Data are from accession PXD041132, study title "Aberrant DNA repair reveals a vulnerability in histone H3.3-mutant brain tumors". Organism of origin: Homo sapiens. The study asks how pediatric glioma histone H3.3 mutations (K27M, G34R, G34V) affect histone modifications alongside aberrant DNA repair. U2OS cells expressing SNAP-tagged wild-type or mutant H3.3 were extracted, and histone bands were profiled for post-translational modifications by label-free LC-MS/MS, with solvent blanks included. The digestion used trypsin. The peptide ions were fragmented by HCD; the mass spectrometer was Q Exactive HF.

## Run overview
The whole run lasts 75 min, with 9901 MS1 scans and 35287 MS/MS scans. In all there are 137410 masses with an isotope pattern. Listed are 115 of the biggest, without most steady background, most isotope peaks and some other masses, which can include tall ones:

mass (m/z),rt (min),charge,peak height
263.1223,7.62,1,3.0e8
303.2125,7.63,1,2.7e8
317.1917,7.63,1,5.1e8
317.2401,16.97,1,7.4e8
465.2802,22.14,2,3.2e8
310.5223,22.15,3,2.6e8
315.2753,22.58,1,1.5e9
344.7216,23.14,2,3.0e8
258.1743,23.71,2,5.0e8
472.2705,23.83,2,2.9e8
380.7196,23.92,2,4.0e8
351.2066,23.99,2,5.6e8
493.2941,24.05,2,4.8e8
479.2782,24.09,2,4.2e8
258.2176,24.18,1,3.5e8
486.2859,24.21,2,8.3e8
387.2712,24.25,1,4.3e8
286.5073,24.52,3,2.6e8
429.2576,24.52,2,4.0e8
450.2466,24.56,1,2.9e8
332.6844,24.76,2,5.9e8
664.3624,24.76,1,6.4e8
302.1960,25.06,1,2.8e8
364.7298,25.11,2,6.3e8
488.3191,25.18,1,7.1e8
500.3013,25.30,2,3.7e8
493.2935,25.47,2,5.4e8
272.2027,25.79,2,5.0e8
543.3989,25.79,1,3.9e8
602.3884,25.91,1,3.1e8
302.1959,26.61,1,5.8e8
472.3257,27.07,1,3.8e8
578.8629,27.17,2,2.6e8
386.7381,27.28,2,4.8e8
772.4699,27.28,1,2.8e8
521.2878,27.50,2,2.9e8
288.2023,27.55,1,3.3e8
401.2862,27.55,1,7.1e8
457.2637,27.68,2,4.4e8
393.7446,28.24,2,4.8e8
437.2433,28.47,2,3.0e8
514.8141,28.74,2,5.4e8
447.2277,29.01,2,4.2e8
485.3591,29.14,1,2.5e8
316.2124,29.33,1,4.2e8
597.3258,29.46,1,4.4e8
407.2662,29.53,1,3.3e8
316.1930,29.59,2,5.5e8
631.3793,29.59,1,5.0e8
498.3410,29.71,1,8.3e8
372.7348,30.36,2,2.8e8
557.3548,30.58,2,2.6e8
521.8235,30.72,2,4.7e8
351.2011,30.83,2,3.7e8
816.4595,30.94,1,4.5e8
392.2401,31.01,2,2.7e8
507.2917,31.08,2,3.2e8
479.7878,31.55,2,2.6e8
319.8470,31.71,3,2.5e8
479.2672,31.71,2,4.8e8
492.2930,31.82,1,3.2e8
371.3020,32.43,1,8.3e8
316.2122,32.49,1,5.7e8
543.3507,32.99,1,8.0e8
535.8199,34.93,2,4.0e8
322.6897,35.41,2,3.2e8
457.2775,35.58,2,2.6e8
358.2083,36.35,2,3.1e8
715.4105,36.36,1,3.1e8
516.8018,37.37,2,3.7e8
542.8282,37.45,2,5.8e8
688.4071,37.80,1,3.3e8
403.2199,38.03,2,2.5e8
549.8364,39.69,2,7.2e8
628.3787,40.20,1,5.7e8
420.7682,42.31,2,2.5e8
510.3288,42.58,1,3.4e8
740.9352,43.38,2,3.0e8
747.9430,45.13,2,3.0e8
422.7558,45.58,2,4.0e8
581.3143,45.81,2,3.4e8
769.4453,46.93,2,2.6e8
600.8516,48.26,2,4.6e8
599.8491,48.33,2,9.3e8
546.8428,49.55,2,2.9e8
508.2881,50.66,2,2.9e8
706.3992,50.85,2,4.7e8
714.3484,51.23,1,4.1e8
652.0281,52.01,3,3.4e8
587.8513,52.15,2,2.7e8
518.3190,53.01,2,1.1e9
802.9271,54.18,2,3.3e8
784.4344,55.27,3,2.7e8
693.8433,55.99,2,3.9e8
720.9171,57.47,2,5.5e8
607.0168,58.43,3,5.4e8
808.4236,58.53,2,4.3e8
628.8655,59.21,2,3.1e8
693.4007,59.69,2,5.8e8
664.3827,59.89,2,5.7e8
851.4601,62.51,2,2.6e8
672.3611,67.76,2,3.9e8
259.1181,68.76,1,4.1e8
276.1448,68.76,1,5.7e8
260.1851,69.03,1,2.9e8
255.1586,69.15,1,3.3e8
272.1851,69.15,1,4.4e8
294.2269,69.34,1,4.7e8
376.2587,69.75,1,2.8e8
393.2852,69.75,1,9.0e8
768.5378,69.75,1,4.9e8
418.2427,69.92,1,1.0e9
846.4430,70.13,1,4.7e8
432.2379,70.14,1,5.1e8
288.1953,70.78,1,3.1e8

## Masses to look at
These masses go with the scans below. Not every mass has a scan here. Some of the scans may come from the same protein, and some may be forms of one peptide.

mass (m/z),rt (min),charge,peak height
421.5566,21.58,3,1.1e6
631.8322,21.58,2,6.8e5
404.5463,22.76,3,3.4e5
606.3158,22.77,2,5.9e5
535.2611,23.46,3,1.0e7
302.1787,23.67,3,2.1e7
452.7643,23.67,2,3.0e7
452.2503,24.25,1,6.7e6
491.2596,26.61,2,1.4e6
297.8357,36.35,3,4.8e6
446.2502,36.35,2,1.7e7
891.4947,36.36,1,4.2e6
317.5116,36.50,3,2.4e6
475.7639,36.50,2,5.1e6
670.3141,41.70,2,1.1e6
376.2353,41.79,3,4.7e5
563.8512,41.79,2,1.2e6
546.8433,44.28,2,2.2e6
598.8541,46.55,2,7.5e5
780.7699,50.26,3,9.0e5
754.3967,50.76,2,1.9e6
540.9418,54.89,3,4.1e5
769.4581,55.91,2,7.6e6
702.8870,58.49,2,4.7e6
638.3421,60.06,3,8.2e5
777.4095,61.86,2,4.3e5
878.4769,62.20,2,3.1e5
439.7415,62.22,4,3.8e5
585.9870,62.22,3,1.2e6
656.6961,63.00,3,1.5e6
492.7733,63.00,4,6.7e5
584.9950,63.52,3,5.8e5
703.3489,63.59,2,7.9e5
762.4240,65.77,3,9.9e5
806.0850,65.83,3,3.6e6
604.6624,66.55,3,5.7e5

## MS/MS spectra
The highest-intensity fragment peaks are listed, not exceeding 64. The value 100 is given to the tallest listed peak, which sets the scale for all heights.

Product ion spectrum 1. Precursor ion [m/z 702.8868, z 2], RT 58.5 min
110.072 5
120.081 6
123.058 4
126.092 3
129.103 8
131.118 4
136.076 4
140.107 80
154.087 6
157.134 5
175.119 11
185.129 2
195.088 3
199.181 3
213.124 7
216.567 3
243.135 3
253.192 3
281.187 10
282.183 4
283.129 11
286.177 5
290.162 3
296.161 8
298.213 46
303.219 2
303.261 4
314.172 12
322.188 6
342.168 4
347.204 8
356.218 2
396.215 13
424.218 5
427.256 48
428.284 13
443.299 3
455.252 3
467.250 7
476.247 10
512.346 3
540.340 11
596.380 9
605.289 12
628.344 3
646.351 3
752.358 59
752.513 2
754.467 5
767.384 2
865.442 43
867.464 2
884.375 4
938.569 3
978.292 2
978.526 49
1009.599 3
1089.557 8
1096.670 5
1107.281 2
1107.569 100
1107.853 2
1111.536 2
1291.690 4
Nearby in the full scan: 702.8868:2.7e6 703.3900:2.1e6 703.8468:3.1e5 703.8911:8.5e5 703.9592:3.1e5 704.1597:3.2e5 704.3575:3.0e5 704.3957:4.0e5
Leading candidate: LK(+56.03)ELIFEETAR
Posterior probability: 0.90
Peak annotations: 1107.569 is y9 | 752.358 is y6 | 978.526 is y8 | 427.256 is b3 | 298.213 is b2 | 865.442 is y7 | 314.172 is int(K(+56.03)E) | 605.289 is y5 | 175.119 is y1 | 540.340 is b4 | 476.247 is y4 | 281.187 is b2-NH3 | 1089.557 is y9-H2O | 347.204 is y3 | 296.161 is int(K(+56.03)E-H2O) | 120.081 is immonium F | 424.218 is y7-H2O^2+ | 286.177 is int(K(+56.03)E-CO) | 1291.690 is y10 | 512.346 is a4 | 243.135 is int(EL) | 646.351 is y10^2+ | 356.218 is int(ELI)

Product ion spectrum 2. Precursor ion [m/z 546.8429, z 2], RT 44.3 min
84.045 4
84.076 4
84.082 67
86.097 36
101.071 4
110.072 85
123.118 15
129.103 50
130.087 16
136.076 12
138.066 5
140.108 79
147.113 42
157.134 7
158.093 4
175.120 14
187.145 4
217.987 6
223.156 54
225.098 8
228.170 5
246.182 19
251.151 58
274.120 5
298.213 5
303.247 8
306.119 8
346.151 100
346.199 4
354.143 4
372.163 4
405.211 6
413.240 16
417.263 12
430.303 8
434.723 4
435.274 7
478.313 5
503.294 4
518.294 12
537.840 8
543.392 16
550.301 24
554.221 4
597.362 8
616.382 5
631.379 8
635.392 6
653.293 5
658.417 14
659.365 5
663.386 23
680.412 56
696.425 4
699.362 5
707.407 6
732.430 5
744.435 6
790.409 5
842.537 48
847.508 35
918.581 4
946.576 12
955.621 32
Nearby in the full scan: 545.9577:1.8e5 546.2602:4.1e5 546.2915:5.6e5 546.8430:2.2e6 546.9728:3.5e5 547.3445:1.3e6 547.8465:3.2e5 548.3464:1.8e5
Leading candidate: HLK(+56.03)DIK(+56.03)VK
Posterior probability: 0.90
Peak annotations: 110.072 is immonium H | 84.082 is immonium K-NH3 | 251.151 is b2 | 223.156 is a2 | 129.103 is y1-H2O | 842.537 is y6 | 147.113 is y1 | 86.097 is immonium L/I | 847.508 is b6 | 955.621 is y7 | 550.301 is b4 | 663.386 is b5 | 246.182 is y2 | 543.392 is y4 | 130.087 is y1-NH3 | 413.240 is int(LK(+56.03)D) | 658.417 is y5 | 946.576 is b7 | 417.263 is b3-H2O | 430.303 is y3 | 537.840 is precursor-H2O^2+ | 597.362 is int(K(+56.03)DIK(+56.03)) | 435.274 is b3 | 635.392 is a5 | 298.213 is int(LK(+56.03)) | 478.313 is y7^2+ | 228.170 is y2-H2O | 918.581 is a7

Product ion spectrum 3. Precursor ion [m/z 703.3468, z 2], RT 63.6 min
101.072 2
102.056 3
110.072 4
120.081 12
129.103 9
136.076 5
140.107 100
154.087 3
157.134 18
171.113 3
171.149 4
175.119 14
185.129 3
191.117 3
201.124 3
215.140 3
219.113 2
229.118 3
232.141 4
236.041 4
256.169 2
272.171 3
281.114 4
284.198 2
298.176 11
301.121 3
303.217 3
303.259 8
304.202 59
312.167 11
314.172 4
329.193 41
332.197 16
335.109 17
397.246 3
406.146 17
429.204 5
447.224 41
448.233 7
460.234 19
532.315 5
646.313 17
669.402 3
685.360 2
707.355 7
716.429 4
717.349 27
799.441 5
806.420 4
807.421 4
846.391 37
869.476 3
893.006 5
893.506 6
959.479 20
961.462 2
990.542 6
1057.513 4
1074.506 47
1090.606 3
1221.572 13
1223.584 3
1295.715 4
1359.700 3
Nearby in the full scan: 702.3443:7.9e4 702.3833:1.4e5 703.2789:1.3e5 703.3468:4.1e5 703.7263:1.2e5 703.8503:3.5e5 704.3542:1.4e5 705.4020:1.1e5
Leading candidate: K(+56.03)FDIEAWMPGR
Posterior probability: 0.85
Peak annotations: 304.202 is a2 | 1074.506 is y9 | 329.193 is y3 | 447.224 is b3 | 846.391 is y7 | 717.349 is y6 | 959.479 is y8 | 460.234 is y4 | 157.134 is a1 | 646.313 is y5 | 332.197 is b2 | 175.119 is y1 | 1221.572 is y10 | 120.081 is immonium F | 312.167 is y3-NH3 | 232.141 is y2 | 314.172 is int(IEA) | 201.124 is int(DI-CO) | 102.056 is immonium E | 229.118 is int(DI)

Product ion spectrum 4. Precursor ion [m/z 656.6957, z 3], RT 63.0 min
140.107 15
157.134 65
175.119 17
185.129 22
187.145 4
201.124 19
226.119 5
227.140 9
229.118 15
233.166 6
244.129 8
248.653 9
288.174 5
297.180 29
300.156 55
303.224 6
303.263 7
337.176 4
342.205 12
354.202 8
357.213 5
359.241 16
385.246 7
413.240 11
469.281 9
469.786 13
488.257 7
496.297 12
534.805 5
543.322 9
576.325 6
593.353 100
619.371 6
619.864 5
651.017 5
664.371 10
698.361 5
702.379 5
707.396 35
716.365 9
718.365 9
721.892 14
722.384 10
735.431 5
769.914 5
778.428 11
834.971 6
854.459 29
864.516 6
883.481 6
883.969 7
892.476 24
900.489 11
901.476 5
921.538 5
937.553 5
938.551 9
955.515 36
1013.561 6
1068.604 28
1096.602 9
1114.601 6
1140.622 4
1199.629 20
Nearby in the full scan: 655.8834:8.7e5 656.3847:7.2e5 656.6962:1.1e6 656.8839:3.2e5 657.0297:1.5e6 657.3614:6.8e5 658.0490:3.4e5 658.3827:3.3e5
Leading candidate: ALDLLDKMLTFNPHK(+56.03)R
Posterior probability: 0.90
Peak annotations: 593.353 is y4 | 157.134 is a2 | 300.156 is b3 | 955.515 is y7 | 707.396 is y5 | 297.180 is y4^2+ | 854.459 is y6 | 1068.604 is y8 | 892.476 is y14^2+ | 185.129 is b2 | 1199.629 is y9 | 201.124 is int(LD-CO) | 175.119 is y1 | 359.241 is y2 | 229.118 is int(LD) | 721.892 is y11^2+ | 496.297 is y3 | 342.205 is int(LDL) | 778.428 is y12^2+ | 413.240 is b4 | 900.489 is b8 | 664.371 is y10^2+ | 248.653 is y3^2+ | 1096.602 is b10-H2O | 244.129 is int(DK) | 354.202 is y5^2+ | 488.257 is int(LDKM) | 883.969 is y14-NH3^2+ | 385.246 is a4 | 1013.561 is b9 | 834.971 is y13^2+ | 576.325 is y4-NH3 | 883.481 is y14-H2O^2+ | 357.213 is int(LDK) | 769.914 is y12-NH3^2+ | 534.805 is y8^2+ | 651.017 is precursor-NH3^3+

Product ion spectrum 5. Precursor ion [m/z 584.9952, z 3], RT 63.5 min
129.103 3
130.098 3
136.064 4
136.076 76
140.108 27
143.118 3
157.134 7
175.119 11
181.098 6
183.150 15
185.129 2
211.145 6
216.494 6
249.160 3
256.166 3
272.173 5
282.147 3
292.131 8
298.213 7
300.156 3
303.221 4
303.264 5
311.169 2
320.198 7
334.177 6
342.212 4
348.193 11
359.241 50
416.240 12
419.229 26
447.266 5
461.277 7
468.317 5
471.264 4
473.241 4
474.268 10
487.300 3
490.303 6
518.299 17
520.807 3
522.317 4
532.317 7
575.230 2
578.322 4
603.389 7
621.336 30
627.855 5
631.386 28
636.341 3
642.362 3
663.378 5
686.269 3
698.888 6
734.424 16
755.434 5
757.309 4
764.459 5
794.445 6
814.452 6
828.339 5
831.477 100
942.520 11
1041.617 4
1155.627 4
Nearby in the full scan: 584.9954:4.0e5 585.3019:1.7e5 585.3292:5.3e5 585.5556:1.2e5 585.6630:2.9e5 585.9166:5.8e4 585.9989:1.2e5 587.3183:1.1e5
Leading candidate: K(+56.03)YAVLYQPLFDK(+56.03)R
Posterior probability: 0.75
Not ruled out: (+56.03)-KYAVLYQPLFDK(+56.03)R (prob. 0.10)
Peak annotations (best match): 831.477 is y6 | 136.076 is immonium Y | 359.241 is y2 | 621.336 is y4 | 631.386 is b5 | 419.229 is b3 | 518.299 is b4 | 734.424 is y5 | 183.150 is int(PL-CO) | 416.240 is y6^2+ | 175.119 is y1 | 942.520 is y7-NH3 | 348.193 is b2 | 474.268 is y3 | 292.131 is int(YQ) | 603.389 is a5 | 320.198 is a2 | 157.134 is a1 | 814.452 is y6-NH3 | 794.445 is b6 | 211.145 is int(PL) | 334.177 is int(YAV) | 490.303 is a4 | 471.264 is y7-H2O^2+ | 342.212 is y2-NH3 | 473.241 is int(PLFD) | 300.156 is int(DK(+56.03)) | 311.169 is y4^2+

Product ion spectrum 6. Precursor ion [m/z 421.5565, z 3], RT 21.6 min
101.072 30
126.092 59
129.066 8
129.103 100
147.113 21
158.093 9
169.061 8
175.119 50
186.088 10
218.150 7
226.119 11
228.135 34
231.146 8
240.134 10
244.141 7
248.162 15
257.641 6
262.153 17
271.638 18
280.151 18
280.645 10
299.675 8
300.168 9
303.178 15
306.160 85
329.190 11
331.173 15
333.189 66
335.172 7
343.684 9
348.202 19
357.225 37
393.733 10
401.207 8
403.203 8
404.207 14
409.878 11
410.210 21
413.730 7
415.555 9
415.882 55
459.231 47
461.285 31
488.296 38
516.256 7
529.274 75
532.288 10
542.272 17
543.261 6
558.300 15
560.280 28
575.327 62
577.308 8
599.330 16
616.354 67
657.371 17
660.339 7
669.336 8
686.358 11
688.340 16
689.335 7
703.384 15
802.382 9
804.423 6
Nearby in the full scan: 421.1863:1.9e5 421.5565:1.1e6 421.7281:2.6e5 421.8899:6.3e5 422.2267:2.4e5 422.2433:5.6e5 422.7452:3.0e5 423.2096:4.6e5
Leading candidate: RSSQTQNKASR
Posterior probability: 0.99
Peak annotations: 333.189 is y3 | 575.327 is y5 | 415.882 is precursor-NH3^3+ | 175.119 is y1 | 459.231 is b4 | 461.285 is y4 | 101.072 is immonium Q | 560.280 is b5 | 271.638 is b5-H2O^2+ | 262.153 is y2 | 542.272 is b5-H2O | 688.340 is b6 | 303.178 is a3 | 558.300 is y5-NH3 | 703.384 is y6 | 331.173 is b3 | 686.358 is y6-NH3 | 280.645 is b5^2+ | 532.288 is a5 | 415.555 is precursor-H2O^3+ | 802.382 is b7 | 343.684 is y6-NH3^2+ | 158.093 is y1-NH3 | 231.146 is y4^2+ | 244.141 is b2 | 660.339 is a6

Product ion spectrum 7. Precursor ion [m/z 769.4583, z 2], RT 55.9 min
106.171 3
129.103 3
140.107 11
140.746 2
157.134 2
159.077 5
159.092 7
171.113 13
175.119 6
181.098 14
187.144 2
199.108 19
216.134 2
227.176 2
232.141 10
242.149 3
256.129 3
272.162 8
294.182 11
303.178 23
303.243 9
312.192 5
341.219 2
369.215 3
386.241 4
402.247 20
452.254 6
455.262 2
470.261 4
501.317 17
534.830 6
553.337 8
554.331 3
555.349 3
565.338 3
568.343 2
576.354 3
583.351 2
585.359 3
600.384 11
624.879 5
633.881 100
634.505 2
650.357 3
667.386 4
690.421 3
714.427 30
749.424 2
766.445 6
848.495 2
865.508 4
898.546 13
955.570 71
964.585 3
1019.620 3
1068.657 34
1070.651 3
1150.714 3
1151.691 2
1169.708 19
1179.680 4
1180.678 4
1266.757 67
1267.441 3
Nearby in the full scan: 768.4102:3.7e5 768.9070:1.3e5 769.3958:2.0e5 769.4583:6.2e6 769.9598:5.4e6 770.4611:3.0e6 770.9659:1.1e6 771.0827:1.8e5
Leading candidate: TGIPTLGK(+56.03)NVVVAGR
Posterior probability: 0.90
Peak annotations: 633.881 is y12^2+ | 955.570 is y9 | 1266.757 is y12 | 1068.657 is y10 | 714.427 is y7 | 303.178 is y3 | 402.247 is y4 | 199.108 is int(PT) | 1169.708 is y11 | 501.317 is y5 | 181.098 is int(PT-H2O) | 171.113 is int(GI) | 898.546 is y8 | 294.182 is int(IPT-H2O) | 600.384 is y6 | 232.141 is y2 | 272.162 is b3 | 553.337 is int(PTLGK(+56.03)) | 175.119 is y1 | 534.830 is y10^2+ | 452.254 is b5-H2O | 624.879 is y12-H2O^2+ | 312.192 is int(IPT) | 159.077 is b2 | 470.261 is b5 | 369.215 is b4 | 690.421 is y13^2+ | 565.338 is b6-H2O | 585.359 is y11^2+ | 242.149 is int(GK(+56.03)) | 576.354 is y11-H2O^2+ | 555.349 is a6 | 1151.691 is y11-H2O | 455.262 is int(GK(+56.03)NV) | 583.351 is b6 | 341.219 is a4

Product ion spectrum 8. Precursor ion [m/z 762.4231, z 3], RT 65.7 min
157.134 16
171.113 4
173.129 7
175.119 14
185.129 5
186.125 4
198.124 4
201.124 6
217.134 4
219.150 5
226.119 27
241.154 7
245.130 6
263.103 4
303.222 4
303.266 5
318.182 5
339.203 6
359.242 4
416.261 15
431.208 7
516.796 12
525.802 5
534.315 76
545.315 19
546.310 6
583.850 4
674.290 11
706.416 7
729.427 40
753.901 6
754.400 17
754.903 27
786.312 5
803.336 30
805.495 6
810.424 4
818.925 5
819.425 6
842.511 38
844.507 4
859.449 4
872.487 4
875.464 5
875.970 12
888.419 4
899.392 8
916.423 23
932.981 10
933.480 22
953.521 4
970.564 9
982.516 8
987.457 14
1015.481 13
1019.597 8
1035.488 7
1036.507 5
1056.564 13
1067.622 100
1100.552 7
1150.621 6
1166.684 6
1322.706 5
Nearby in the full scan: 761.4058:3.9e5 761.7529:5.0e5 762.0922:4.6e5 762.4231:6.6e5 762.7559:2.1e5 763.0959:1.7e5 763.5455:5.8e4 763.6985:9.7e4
Leading candidate: no reliable match

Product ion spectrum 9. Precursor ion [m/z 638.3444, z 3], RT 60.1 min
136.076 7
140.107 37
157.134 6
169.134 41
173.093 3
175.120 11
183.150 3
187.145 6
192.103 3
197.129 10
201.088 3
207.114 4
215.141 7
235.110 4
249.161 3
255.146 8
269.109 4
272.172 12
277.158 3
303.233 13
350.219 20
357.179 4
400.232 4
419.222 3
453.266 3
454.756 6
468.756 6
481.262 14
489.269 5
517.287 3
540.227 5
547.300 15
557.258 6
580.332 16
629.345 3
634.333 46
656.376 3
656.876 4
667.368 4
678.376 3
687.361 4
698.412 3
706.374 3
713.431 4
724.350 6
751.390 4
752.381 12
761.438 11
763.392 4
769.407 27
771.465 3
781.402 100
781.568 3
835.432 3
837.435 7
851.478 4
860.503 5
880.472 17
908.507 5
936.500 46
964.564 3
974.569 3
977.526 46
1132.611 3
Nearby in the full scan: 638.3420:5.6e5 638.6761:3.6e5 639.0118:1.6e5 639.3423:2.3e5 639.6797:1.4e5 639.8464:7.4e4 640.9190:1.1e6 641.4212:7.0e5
Leading candidate: VLHMVGDK(+56.03)PVFSFQPR
Posterior probability: 0.90
Peak annotations: 781.402 is y6 | 977.526 is y8 | 634.333 is y5 | 936.500 is b8 | 169.134 is int(PV-CO) | 350.219 is b3 | 880.472 is y7 | 580.332 is b5 | 547.300 is y4 | 481.262 is b4 | 752.381 is b7 | 272.172 is y2 | 175.120 is y1 | 197.129 is int(PV) | 255.146 is y2-NH3 | 468.756 is b8^2+ | 908.507 is a8 | 489.269 is y8^2+ | 357.179 is int(GDK(+56.03)) | 269.109 is int(HM) | 235.110 is int(FS) | 207.114 is int(FS-CO) | 400.232 is y3 | 763.392 is y6-H2O | 1132.611 is b10 | 192.103 is y3-NH3^2+ | 453.266 is a4 | 517.287 is b9^2+

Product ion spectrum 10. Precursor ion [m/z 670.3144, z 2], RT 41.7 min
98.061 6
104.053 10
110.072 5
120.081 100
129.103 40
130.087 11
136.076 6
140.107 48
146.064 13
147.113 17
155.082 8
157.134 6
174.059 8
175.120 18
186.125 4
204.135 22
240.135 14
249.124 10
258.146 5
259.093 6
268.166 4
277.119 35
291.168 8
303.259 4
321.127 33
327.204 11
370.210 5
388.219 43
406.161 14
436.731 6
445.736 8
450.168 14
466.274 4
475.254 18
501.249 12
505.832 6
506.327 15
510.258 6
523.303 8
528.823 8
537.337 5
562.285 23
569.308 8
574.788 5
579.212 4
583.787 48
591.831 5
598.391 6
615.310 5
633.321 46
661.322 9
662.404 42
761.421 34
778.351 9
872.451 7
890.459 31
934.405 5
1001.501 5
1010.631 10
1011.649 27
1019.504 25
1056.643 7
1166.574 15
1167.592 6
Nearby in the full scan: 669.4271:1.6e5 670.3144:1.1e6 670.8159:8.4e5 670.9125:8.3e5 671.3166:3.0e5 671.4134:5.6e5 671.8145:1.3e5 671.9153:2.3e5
Leading candidate: (+42.01)-MFEEKASSPSGK
Posterior probability: 0.99
Peak annotations: 120.081 is immonium F | 583.787 is y11^2+ | 633.321 is y7 | 388.219 is y4 | 129.103 is y1-H2O | 277.119 is int(FE) | 761.421 is y8 | 321.127 is b2 | 890.459 is y9 | 1019.504 is y10 | 562.285 is y6 | 204.135 is y2 | 475.254 is y5 | 147.113 is y1 | 1166.574 is y11 | 450.168 is b3 | 240.135 is int(EK-H2O) | 406.161 is int(FEE) | 146.064 is a1 | 501.249 is y10-H2O^2+ | 130.087 is y1-NH3 | 249.124 is int(FE-CO) | 104.053 is immonium M | 778.351 is b6 | 291.168 is y3 | 445.736 is y9^2+ | 174.059 is b1 | 872.451 is y9-H2O | 259.093 is int(EE) | 436.731 is y9-H2O^2+ | 510.258 is y10^2+ | 1001.501 is y10-H2O | 574.788 is y11-H2O^2+ | 370.210 is y4-H2O | 615.310 is y7-H2O | 258.146 is int(EK) | 934.405 is b8-H2O | 186.125 is y2-H2O | 579.212 is b4

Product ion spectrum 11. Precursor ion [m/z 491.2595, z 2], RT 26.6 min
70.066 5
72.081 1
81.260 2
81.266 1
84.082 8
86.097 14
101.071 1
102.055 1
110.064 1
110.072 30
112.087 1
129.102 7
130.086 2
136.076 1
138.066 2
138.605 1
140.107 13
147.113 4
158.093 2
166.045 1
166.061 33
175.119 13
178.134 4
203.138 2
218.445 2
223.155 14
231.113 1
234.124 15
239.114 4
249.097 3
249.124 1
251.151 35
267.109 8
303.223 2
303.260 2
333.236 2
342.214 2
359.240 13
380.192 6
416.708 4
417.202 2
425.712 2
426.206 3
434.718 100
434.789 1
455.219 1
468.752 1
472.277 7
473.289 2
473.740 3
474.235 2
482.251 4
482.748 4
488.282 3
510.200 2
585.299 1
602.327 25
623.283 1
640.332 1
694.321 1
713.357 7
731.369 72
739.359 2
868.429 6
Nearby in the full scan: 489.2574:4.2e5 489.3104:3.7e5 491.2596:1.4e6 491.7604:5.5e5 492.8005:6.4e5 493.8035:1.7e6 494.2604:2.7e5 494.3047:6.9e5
Leading candidate: IHENEK(+56.03)R
Posterior probability: 0.90
Peak annotations: 434.718 is y6^2+ | 731.369 is y5 | 251.151 is b2 | 110.072 is immonium H | 602.327 is y4 | 86.097 is immonium L/I | 223.155 is a2 | 359.240 is y2 | 175.119 is y1 | 267.109 is int(HE) | 713.357 is y5-H2O | 868.429 is y6 | 380.192 is b3 | 482.748 is precursor-NH3^2+ | 239.114 is int(HE-CO) | 482.251 is precursor-H2O^2+ | 249.097 is int(HE-H2O) | 426.206 is y6-NH3^2+ | 488.282 is y3 | 158.093 is y1-NH3 | 425.712 is y6-H2O^2+ | 342.214 is y2-NH3 | 102.055 is immonium E | 585.299 is y4-NH3 | 623.283 is b5 | 112.087 is immonium R-NH3

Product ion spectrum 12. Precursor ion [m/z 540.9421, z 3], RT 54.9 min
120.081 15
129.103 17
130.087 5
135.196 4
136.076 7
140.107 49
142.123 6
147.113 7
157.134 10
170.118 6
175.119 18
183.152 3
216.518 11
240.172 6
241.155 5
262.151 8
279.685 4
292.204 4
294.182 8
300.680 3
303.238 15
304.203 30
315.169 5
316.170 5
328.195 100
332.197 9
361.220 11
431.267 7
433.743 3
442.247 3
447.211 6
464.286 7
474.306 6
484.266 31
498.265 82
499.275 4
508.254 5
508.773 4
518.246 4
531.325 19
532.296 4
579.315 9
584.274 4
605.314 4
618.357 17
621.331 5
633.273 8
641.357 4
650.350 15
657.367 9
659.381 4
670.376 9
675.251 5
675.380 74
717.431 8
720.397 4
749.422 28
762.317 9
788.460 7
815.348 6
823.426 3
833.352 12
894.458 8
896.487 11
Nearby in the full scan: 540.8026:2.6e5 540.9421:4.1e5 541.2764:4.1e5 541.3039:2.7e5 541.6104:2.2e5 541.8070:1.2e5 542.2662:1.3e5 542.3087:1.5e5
Leading candidate: K(+56.03)MMADEALGSGLVSR
Posterior probability: 0.80
Peak annotations: 675.380 is y7 | 531.325 is y5 | 175.119 is y1 | 618.357 is y6 | 833.352 is b7 | 361.220 is y3 | 157.134 is a1 | 657.367 is y7-H2O | 762.317 is b6 | 262.151 is y2 | 633.273 is b5 | 788.460 is y8 | 447.211 is b3 | 474.306 is y4 | 815.348 is b7-H2O | 316.170 is b2 | 315.169 is int(LGSG) | 518.246 is b4 | 300.680 is y6-H2O^2+

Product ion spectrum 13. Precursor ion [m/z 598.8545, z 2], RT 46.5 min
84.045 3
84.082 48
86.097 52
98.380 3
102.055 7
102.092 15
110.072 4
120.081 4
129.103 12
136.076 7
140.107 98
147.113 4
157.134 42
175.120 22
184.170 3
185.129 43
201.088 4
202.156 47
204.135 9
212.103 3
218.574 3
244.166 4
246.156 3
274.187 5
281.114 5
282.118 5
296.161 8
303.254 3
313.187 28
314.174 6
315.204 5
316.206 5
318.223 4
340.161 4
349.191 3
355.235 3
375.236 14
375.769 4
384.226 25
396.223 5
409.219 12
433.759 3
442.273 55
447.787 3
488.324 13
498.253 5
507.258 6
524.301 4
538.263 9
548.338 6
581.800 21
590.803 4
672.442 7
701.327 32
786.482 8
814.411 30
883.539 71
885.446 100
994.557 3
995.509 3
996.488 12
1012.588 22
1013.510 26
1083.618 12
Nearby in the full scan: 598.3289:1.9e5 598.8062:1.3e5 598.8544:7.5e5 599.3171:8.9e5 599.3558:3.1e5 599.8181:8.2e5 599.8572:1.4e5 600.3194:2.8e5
Leading candidate: IAEPNK(+56.03)LTVR
Posterior probability: 0.90
Peak annotations: 883.539 is y7 | 442.273 is y7^2+ | 86.097 is immonium L/I | 185.129 is b2 | 157.134 is a2 | 1012.588 is y8 | 175.120 is y1 | 375.236 is y3 | 488.324 is y4 | 1083.618 is y9 | 786.482 is y6 | 296.161 is b3-H2O | 672.442 is y5 | 102.055 is immonium E | 507.258 is b5-H2O | 314.174 is b3 | 396.223 is int(PNK(+56.03)) | 274.187 is y2 | 433.759 is y7-NH3^2+ | 84.045 is immonium E-H2O

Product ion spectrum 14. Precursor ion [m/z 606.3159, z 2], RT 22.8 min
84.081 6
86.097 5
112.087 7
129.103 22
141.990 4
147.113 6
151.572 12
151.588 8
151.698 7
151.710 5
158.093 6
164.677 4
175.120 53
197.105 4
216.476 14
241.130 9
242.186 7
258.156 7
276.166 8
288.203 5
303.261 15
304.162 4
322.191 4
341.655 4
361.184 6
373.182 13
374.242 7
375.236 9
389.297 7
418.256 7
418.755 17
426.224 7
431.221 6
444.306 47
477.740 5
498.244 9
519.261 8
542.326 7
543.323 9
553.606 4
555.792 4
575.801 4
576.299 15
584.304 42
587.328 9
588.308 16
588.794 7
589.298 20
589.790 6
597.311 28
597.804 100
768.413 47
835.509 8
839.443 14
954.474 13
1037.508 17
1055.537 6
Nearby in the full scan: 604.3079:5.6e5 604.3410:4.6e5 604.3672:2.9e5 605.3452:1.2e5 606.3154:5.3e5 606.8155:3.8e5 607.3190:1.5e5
Leading candidate: TRDNKVHGER
Posterior probability: 0.99
Peak annotations: 597.804 is precursor-NH3^2+ | 175.120 is y1 | 597.311 is y5 | 1037.508 is b9 | 839.443 is y7 | 954.474 is y8 | 373.182 is b3 | 241.130 is b2-NH3 | 498.244 is y4 | 519.261 is b9^2+ | 258.156 is b2 | 112.087 is immonium R-NH3 | 426.224 is b7^2+ | 84.081 is immonium K-NH3 | 158.093 is y1-NH3 | 361.184 is y3 | 477.740 is y8^2+ | 555.792 is y9^2+ | 304.162 is y2

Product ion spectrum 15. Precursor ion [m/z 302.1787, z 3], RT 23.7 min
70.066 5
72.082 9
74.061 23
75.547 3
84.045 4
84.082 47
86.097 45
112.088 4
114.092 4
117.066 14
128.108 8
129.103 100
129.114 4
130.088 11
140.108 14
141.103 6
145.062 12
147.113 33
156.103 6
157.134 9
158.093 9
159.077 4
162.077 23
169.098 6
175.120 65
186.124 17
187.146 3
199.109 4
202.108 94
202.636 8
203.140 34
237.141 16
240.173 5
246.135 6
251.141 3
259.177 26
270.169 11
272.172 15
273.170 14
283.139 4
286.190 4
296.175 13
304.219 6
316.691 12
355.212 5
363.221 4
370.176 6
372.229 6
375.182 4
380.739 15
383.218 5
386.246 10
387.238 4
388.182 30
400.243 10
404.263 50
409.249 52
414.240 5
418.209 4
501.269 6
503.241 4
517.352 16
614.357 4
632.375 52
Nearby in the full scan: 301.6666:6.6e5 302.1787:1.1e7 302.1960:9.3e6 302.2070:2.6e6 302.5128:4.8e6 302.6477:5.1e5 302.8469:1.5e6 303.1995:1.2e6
Leading candidate: SGKDLTKR
Posterior probability: 0.99
Peak annotations: 175.120 is y1 | 409.249 is y7^2+ | 632.375 is y5 | 404.263 is y3 | 84.082 is immonium K-NH3 | 86.097 is immonium L/I | 388.182 is b4 | 259.177 is y4^2+ | 74.061 is immonium T | 186.124 is int(GK) | 517.352 is y4 | 380.739 is y6^2+ | 273.170 is y7^3+ | 117.066 is a2 | 296.175 is precursor-H2O^3+ | 145.062 is b2 | 316.691 is y5^2+ | 400.243 is y7-H2O^2+ | 158.093 is y1-NH3 | 202.636 is y3^2+ | 372.229 is y6-NH3^2+ | 501.269 is b5 | 370.176 is b4-H2O | 129.114 is immonium R | 112.088 is immonium R-NH3 | 286.190 is y2-NH3 | 387.238 is y3-NH3 | 251.141 is b5^2+

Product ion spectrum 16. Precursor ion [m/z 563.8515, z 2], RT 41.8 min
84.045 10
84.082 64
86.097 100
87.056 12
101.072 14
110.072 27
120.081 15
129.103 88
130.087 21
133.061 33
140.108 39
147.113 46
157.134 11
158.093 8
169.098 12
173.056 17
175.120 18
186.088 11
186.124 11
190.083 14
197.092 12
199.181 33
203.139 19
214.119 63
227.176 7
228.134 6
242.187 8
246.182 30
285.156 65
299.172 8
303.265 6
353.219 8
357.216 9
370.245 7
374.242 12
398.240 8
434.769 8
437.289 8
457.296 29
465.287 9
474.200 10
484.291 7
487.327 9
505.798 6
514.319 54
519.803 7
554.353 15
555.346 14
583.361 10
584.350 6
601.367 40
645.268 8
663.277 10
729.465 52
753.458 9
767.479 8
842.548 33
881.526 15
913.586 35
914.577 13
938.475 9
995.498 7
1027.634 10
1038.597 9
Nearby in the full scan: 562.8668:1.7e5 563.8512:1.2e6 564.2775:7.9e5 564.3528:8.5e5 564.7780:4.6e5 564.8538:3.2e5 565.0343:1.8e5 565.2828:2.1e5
Leading candidate: VNALKNLQVK
Posterior probability: 0.99
Peak annotations: 86.097 is immonium L/I | 129.103 is y1-H2O | 285.156 is b3 | 84.082 is immonium K-NH3 | 214.119 is b2 | 514.319 is y9^2+ | 729.465 is y6 | 147.113 is y1 | 601.367 is y5 | 913.586 is y8 | 842.548 is y7 | 246.182 is y2 | 457.296 is y8^2+ | 130.087 is y1-NH3 | 881.526 is b8 | 101.072 is immonium Q | 555.346 is precursor-NH3^2+ | 87.056 is immonium N | 197.092 is b2-NH3 | 374.242 is y3 | 186.124 is a2 | 186.088 is int(NA) | 1027.634 is y9 | 84.045 is immonium Q-NH3 | 487.327 is y4 | 357.216 is y3-NH3 | 753.458 is b7 | 158.093 is int(NA-CO) | 299.172 is int(NAL) | 242.187 is int(LK) | 398.240 is b4 | 484.291 is int(KNLQ) | 370.245 is a4 | 505.798 is y9-NH3^2+ | 584.350 is y5-NH3 | 228.134 is int(NL)

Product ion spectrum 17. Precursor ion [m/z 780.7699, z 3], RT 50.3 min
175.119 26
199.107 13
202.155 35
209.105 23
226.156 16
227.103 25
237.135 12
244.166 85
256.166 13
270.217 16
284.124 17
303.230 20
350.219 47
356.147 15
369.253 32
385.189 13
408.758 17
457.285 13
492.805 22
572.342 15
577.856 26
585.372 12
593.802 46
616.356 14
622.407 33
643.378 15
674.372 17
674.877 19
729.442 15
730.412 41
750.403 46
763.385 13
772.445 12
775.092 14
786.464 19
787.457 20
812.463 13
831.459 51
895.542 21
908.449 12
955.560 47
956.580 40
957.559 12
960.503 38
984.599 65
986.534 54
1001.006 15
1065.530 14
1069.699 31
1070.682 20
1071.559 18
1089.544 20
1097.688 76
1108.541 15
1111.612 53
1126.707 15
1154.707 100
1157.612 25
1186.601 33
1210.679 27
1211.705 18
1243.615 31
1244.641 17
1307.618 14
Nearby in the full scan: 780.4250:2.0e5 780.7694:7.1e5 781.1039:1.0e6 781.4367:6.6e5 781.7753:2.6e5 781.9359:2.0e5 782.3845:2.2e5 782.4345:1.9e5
Leading candidate: (+56.03)-KK(+56.03)PRPPPALGPEETSASAGLPK
Posterior probability: 0.45
Not ruled out: K(+56.03)K(+56.03)PRPPPALGPEETSASAGLPK (prob. 0.40)
Peak annotations (best match): 1154.707 is b10 | 244.166 is y2 | 1097.688 is b9 | 984.599 is b8 | 986.534 is y20^2+ | 831.459 is y9 | 593.802 is y12^2+ | 730.412 is y8 | 960.503 is y10 | 622.407 is b4 | 1186.601 is y12 | 369.253 is b2 | 1243.615 is y13 | 577.856 is b10^2+ | 227.103 is int(PE) | 492.805 is b8^2+ | 1089.544 is y11 | 408.758 is b6^2+ | 284.124 is int(GPE) | 226.156 is y2-H2O | 643.378 is y7 | 572.342 is y6 | 1126.707 is a10 | 356.147 is int(PEE) | 775.092 is precursor-NH3^3+ | 616.356 is int(PRPPPA) | 199.107 is int(PE-CO) | 457.285 is b7^2+

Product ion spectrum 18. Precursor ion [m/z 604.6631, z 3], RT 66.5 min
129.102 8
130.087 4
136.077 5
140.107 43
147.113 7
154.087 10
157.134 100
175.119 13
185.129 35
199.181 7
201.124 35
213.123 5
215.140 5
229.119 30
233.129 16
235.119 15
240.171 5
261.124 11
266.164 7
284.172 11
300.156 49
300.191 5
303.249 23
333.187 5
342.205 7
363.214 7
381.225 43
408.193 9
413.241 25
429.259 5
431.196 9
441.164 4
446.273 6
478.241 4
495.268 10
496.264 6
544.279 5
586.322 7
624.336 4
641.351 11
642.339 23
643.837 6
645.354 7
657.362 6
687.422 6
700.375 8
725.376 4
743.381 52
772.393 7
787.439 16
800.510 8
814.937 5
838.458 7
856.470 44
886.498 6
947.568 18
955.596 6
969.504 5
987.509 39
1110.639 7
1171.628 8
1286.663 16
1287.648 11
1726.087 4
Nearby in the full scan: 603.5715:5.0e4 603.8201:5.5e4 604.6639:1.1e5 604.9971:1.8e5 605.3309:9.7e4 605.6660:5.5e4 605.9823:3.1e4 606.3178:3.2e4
Against scan 4, this peptide measures about 156.10 Da lighter. Recurring here: scan 4's b2, b3 and b4. Moved by the same mass, divided by the ion's charge: scan 4's y10^2+ to 586.322 (y9^2+ here), y11^2+ to 643.837 (y10^2+ here), y12^2+ to 700.375 (y11^2+ here).
Leading candidate: ALDLLDK(+56.03)MLTFNPHK
Posterior probability: 0.90
Peak annotations: 157.134 is a2 | 743.381 is y6 | 300.156 is b3 | 856.470 is y7 | 381.225 is y3 | 987.509 is y8 | 201.124 is int(LD-CO) | 185.129 is b2 | 229.119 is int(LD) | 413.241 is b4 | 642.339 is y5 | 1286.663 is y10 | 235.119 is int(PH) | 641.351 is b6 | 284.172 is y2 | 495.268 is y4 | 431.196 is int(DK(+56.03)M) | 1171.628 is y9 | 129.102 is y1-H2O | 700.375 is y11^2+ | 342.205 is int(LDL) | 586.322 is y9^2+ | 363.214 is y3-H2O | 838.458 is y7-H2O | 266.164 is y2-H2O | 147.113 is y1 | 643.837 is y10^2+ | 969.504 is y8-H2O | 544.279 is int(LDK(+56.03)M) | 215.140 is int(LT) | 478.241 is y4-NH3 | 725.376 is y6-H2O | 130.087 is y1-NH3

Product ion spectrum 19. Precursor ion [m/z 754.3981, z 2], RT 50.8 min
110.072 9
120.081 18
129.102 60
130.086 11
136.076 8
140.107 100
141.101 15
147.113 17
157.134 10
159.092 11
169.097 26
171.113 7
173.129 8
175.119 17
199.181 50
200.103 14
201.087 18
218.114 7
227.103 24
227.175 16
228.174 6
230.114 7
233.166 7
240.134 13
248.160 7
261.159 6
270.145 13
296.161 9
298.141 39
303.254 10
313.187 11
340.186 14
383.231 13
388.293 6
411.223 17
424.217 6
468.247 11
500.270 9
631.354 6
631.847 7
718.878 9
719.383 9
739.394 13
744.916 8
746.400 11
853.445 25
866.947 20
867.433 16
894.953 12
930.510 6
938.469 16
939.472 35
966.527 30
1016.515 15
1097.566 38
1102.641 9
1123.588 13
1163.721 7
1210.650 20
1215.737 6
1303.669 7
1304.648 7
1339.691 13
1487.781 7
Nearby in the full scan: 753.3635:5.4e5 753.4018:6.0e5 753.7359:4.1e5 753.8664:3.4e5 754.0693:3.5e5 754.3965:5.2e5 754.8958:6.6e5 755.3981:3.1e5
Leading candidate: APEIMLNSK(+56.03)GYTK
Posterior probability: 0.90
Peak annotations: 129.102 is y1-H2O | 298.141 is b3 | 1097.566 is b10 | 966.527 is y8 | 169.097 is b2 | 853.445 is y7 | 1210.650 is y10 | 147.113 is y1 | 411.223 is b4 | 141.101 is a2 | 340.186 is int(PEI) | 383.231 is a4 | 739.394 is y6 | 1339.691 is y11 | 270.145 is a3 | 130.086 is y1-NH3 | 468.247 is y4 | 719.383 is y12^2+ isotope | 718.878 is y12^2+ | 136.076 is immonium Y | 248.160 is y2

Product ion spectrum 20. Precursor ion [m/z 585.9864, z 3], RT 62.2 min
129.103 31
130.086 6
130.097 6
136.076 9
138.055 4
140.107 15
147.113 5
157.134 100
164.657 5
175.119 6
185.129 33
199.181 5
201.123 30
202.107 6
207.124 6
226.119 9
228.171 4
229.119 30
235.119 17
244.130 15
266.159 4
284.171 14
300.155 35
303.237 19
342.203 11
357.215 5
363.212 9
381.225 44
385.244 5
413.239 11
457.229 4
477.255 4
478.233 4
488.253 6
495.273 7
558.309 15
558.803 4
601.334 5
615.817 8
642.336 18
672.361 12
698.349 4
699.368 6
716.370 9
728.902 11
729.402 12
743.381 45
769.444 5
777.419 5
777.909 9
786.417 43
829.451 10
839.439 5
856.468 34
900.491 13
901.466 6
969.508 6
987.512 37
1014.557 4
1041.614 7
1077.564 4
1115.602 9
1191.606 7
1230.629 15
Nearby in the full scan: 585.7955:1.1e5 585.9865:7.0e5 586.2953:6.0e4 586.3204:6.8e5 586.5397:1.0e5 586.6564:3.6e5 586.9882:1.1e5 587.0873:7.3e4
Against scan 18, this peptide measures about 56.03 Da lighter. The peaks in common include that scan's y1, y2, y3, y4, y5, y6, y7 and y8. Shifted by that mass, divided by the ion's charge: scan 18's y9 to 1115.602, y9^2+ to 558.309, y10 to 1230.629, y10^2+ to 615.817, y11^2+ to 672.361.
Leading candidate: ALDLLDKMLTFNPHK
Posterior probability: 0.99
Peak annotations: 157.134 is a2 | 743.381 is y6 | 381.225 is y3 | 786.417 is y13^2+ | 987.512 is y8 | 300.155 is b3 | 856.468 is y7 | 185.129 is b2 | 129.103 is y1-H2O | 229.119 is int(LD) | 201.123 is int(LD-CO) | 642.336 is y5 | 235.119 is int(PH) | 244.130 is int(DK) | 1230.629 is y10 | 558.309 is y9^2+ | 284.171 is y2 | 900.491 is b8 | 672.361 is y11^2+ | 729.402 is y12^2+ isotope | 342.203 is int(LDL) | 413.239 is b4 | 728.902 is y12^2+ | 1115.602 is y9 | 363.212 is y3-H2O | 777.909 is y13-NH3^2+ | 615.817 is y10^2+ | 495.273 is y4 | 130.086 is y1-NH3 | 207.124 is int(PH-CO) | 488.253 is int(LDKM) | 147.113 is y1 | 769.444 is b7 | 385.244 is a4 | 357.215 is int(LDK) | 839.439 is y7-NH3 | 477.255 is y4-H2O | 266.159 is y2-H2O | 457.229 is int(DLLD)

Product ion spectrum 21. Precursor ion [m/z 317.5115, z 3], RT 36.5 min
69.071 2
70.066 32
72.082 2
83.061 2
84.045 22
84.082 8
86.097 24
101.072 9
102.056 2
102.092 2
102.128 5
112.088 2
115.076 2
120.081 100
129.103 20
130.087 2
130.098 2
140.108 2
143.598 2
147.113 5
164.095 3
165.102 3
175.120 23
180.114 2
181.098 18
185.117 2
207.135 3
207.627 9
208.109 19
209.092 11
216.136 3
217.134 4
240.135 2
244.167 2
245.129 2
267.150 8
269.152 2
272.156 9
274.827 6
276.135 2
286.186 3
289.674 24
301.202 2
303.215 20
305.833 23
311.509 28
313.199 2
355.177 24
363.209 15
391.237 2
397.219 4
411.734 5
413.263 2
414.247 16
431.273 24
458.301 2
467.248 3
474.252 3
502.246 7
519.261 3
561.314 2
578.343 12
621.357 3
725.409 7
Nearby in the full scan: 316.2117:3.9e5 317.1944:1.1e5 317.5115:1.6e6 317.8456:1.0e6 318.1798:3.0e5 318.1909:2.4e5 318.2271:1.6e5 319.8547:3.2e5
Leading candidate: QPFFQKR
Posterior probability: 0.99
Peak annotations: 120.081 is immonium F | 70.066 is immonium P | 311.509 is precursor-H2O^3+ | 289.674 is y4^2+ | 355.177 is b3-H2O | 431.273 is y3 | 175.120 is y1 | 84.045 is immonium Q-NH3 | 303.215 is y2 | 208.109 is b2-H2O | 414.247 is y3-NH3 | 363.209 is y5^2+ | 578.343 is y4 | 209.092 is b2-NH3 | 207.627 is y3-NH3^2+ | 101.072 is a1 | 84.082 is immonium K-NH3 | 725.409 is y5 | 502.246 is b4-H2O | 274.827 is y6^3+ | 411.734 is y6^2+ | 217.134 is int(PF-CO) | 286.186 is y2-NH3 | 112.088 is immonium R-NH3 | 561.314 is y4-NH3 | 143.598 is y2-NH3^2+ | 413.263 is y3-H2O | 245.129 is int(PF) | 276.135 is int(FQ)

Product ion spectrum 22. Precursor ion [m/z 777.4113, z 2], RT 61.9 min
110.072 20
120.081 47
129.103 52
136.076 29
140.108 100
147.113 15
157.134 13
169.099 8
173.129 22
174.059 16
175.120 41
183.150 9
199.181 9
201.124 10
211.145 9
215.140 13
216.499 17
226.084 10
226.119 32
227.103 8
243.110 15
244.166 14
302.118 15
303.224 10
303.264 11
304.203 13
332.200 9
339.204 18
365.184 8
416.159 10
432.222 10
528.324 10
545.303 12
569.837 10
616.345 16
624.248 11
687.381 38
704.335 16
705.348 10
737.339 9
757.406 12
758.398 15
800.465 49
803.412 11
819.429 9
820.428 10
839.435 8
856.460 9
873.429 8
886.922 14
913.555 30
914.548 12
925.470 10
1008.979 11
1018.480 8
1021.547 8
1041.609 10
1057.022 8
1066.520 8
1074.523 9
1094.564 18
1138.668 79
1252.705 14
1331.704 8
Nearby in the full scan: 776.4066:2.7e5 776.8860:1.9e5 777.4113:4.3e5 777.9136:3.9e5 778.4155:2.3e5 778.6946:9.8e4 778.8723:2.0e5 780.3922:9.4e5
Leading candidate: (+42.01)-MQNPQILAALQER
Posterior probability: 0.99
Peak annotations: 1138.668 is y10 | 800.465 is y7 | 175.120 is y1 | 687.381 is y6 | 913.555 is y8 | 339.204 is int(PQI) | 616.345 is y5 | 174.059 is b1 | 302.118 is b2 | 1252.705 is y11 | 545.303 is y4 | 624.248 is b5-NH3 | 1041.609 is y9 | 416.159 is b3 | 432.222 is y3 | 569.837 is y10^2+ | 737.339 is b6-NH3

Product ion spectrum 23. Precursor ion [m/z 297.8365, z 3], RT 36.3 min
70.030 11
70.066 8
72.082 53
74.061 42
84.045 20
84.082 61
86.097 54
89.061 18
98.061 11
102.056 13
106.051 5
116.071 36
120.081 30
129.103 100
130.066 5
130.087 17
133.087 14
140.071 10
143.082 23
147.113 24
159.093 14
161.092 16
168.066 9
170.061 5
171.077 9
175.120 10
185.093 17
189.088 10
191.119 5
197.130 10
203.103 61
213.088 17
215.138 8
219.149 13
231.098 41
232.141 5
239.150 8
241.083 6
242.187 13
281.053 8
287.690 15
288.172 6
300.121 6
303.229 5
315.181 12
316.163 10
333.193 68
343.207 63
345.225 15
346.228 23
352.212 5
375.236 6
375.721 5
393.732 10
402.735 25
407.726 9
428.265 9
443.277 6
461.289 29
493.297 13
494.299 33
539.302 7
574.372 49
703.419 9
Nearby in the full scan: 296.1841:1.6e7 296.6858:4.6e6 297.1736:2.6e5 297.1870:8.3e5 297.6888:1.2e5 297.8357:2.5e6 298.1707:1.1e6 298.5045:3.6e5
Leading candidate: STEIKWK
Posterior probability: 0.99
Peak annotations: 129.103 is y1-H2O | 333.193 is y2 | 343.207 is y5-H2O^2+ | 84.082 is immonium K-NH3 | 86.097 is immonium L/I | 574.372 is y4 | 74.061 is y1^2+ | 461.289 is y3 | 402.735 is y6^2+ | 147.113 is y1 | 84.045 is immonium E-H2O | 130.087 is y1-NH3 | 161.092 is a2 | 287.690 is y4^2+ | 159.093 is immonium W | 102.056 is immonium E | 315.181 is y2-H2O | 316.163 is y2-NH3 | 189.088 is b2 | 393.732 is y6-H2O^2+ | 428.265 is int(IKW) | 703.419 is y5 | 171.077 is b2-H2O | 443.277 is y3-H2O | 300.121 is b3-H2O | 352.212 is y5^2+

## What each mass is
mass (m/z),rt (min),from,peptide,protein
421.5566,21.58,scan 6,RSSQTQNKASR,SET (or a close relative)
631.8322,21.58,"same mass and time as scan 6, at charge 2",RSSQTQNKASR,SET (or a close relative)
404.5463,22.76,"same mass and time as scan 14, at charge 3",TRDNKVHGER,TARS1
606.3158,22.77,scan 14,TRDNKVHGER,TARS1
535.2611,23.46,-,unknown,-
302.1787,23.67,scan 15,SGKDLTKR,SET
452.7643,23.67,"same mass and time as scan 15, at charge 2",SGKDLTKR,SET
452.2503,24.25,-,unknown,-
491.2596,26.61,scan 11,IHENEK(+56.03)R,SPARC
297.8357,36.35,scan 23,STEIKWK,SET
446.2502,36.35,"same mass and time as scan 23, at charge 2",STEIKWK,SET
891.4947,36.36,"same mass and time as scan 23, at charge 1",STEIKWK,SET
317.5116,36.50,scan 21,QPFFQKR,SET (or a close relative)
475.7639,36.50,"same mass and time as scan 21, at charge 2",QPFFQKR,SET (or a close relative)
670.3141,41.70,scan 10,(+42.01)-MFEEKASSPSGK,TARS1
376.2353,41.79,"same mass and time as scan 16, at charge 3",VNALKNLQVK,NAP1L1
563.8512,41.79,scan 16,VNALKNLQVK,NAP1L1
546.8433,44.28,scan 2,HLK(+56.03)DIK(+56.03)VK,NAP1L1
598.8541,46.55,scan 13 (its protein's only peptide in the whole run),IAEPNK(+56.03)LTVR,SRPX (rests on one peptide)
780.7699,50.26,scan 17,(+56.03)-KK(+56.03)PRPPPALGPEETSASAGLPK (site uncertain),SET
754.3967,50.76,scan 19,APEIMLNSK(+56.03)GYTK,MAPK1 (or a close relative)
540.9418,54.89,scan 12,K(+56.03)MMADEALGSGLVSR (uncertain),"ECH1, if the peptide is right"
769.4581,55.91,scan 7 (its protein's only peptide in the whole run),TGIPTLGK(+56.03)NVVVAGR,MTHFD2 (rests on one peptide)
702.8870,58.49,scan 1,LK(+56.03)ELIFEETAR,MAPK1
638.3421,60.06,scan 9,VLHMVGDK(+56.03)PVFSFQPR,SARS2
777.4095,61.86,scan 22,(+42.01)-MQNPQILAALQER,NAP1L1
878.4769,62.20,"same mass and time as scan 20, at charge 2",ALDLLDKMLTFNPHK,MAPK1
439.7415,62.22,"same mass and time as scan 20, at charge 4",ALDLLDKMLTFNPHK,MAPK1
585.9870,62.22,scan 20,ALDLLDKMLTFNPHK,MAPK1
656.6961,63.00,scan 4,ALDLLDKMLTFNPHK(+56.03)R,MAPK1
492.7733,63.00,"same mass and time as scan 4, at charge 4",ALDLLDKMLTFNPHK(+56.03)R,MAPK1
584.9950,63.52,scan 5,K(+56.03)YAVLYQPLFDK(+56.03)R (site uncertain),NAP1L1
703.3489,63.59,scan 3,K(+56.03)FDIEAWMPGR,SARS2
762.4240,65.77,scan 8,unknown,-
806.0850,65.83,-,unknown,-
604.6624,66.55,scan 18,ALDLLDK(+56.03)MLTFNPHK,MAPK1

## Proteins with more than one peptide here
- Scans 1, 4, 18, 19 and 20: 4 peptides of Mitogen-activated protein kinase 1 (MAPK1, P28482). These scans cover residues 195-207, 286-301 and 343-353 of its 360 residues. 1 of the peptides could also come from a close relative.
- Scans 2, 5, 16 and 22: 4 peptides of Nucleosome assembly protein 1-like 1 (NAP1L1, P55209). These scans cover residues 43-55, 78-87, 105-117 and 195-202 of its 391 residues.
- Scans 3 and 9: 2 peptides of Serine--tRNA ligase, mitochondrial (SARS2, Q9NP81). These scans cover residues 188-203 and 403-413 of its 518 residues.
- Scans 6, 15, 17, 21 and 23: 5 peptides of Protein SET (SET, Q01105). These scans cover residues 14-35, 78-84 and 168-192 of its 290 residues. 2 of the peptides could also come from a close relative.
- Scans 10 and 14: 2 peptides of Threonine--tRNA ligase 1, cytoplasmic (TARS1, P26639). These scans cover residues 1-12 and 690-699 of its 723 residues.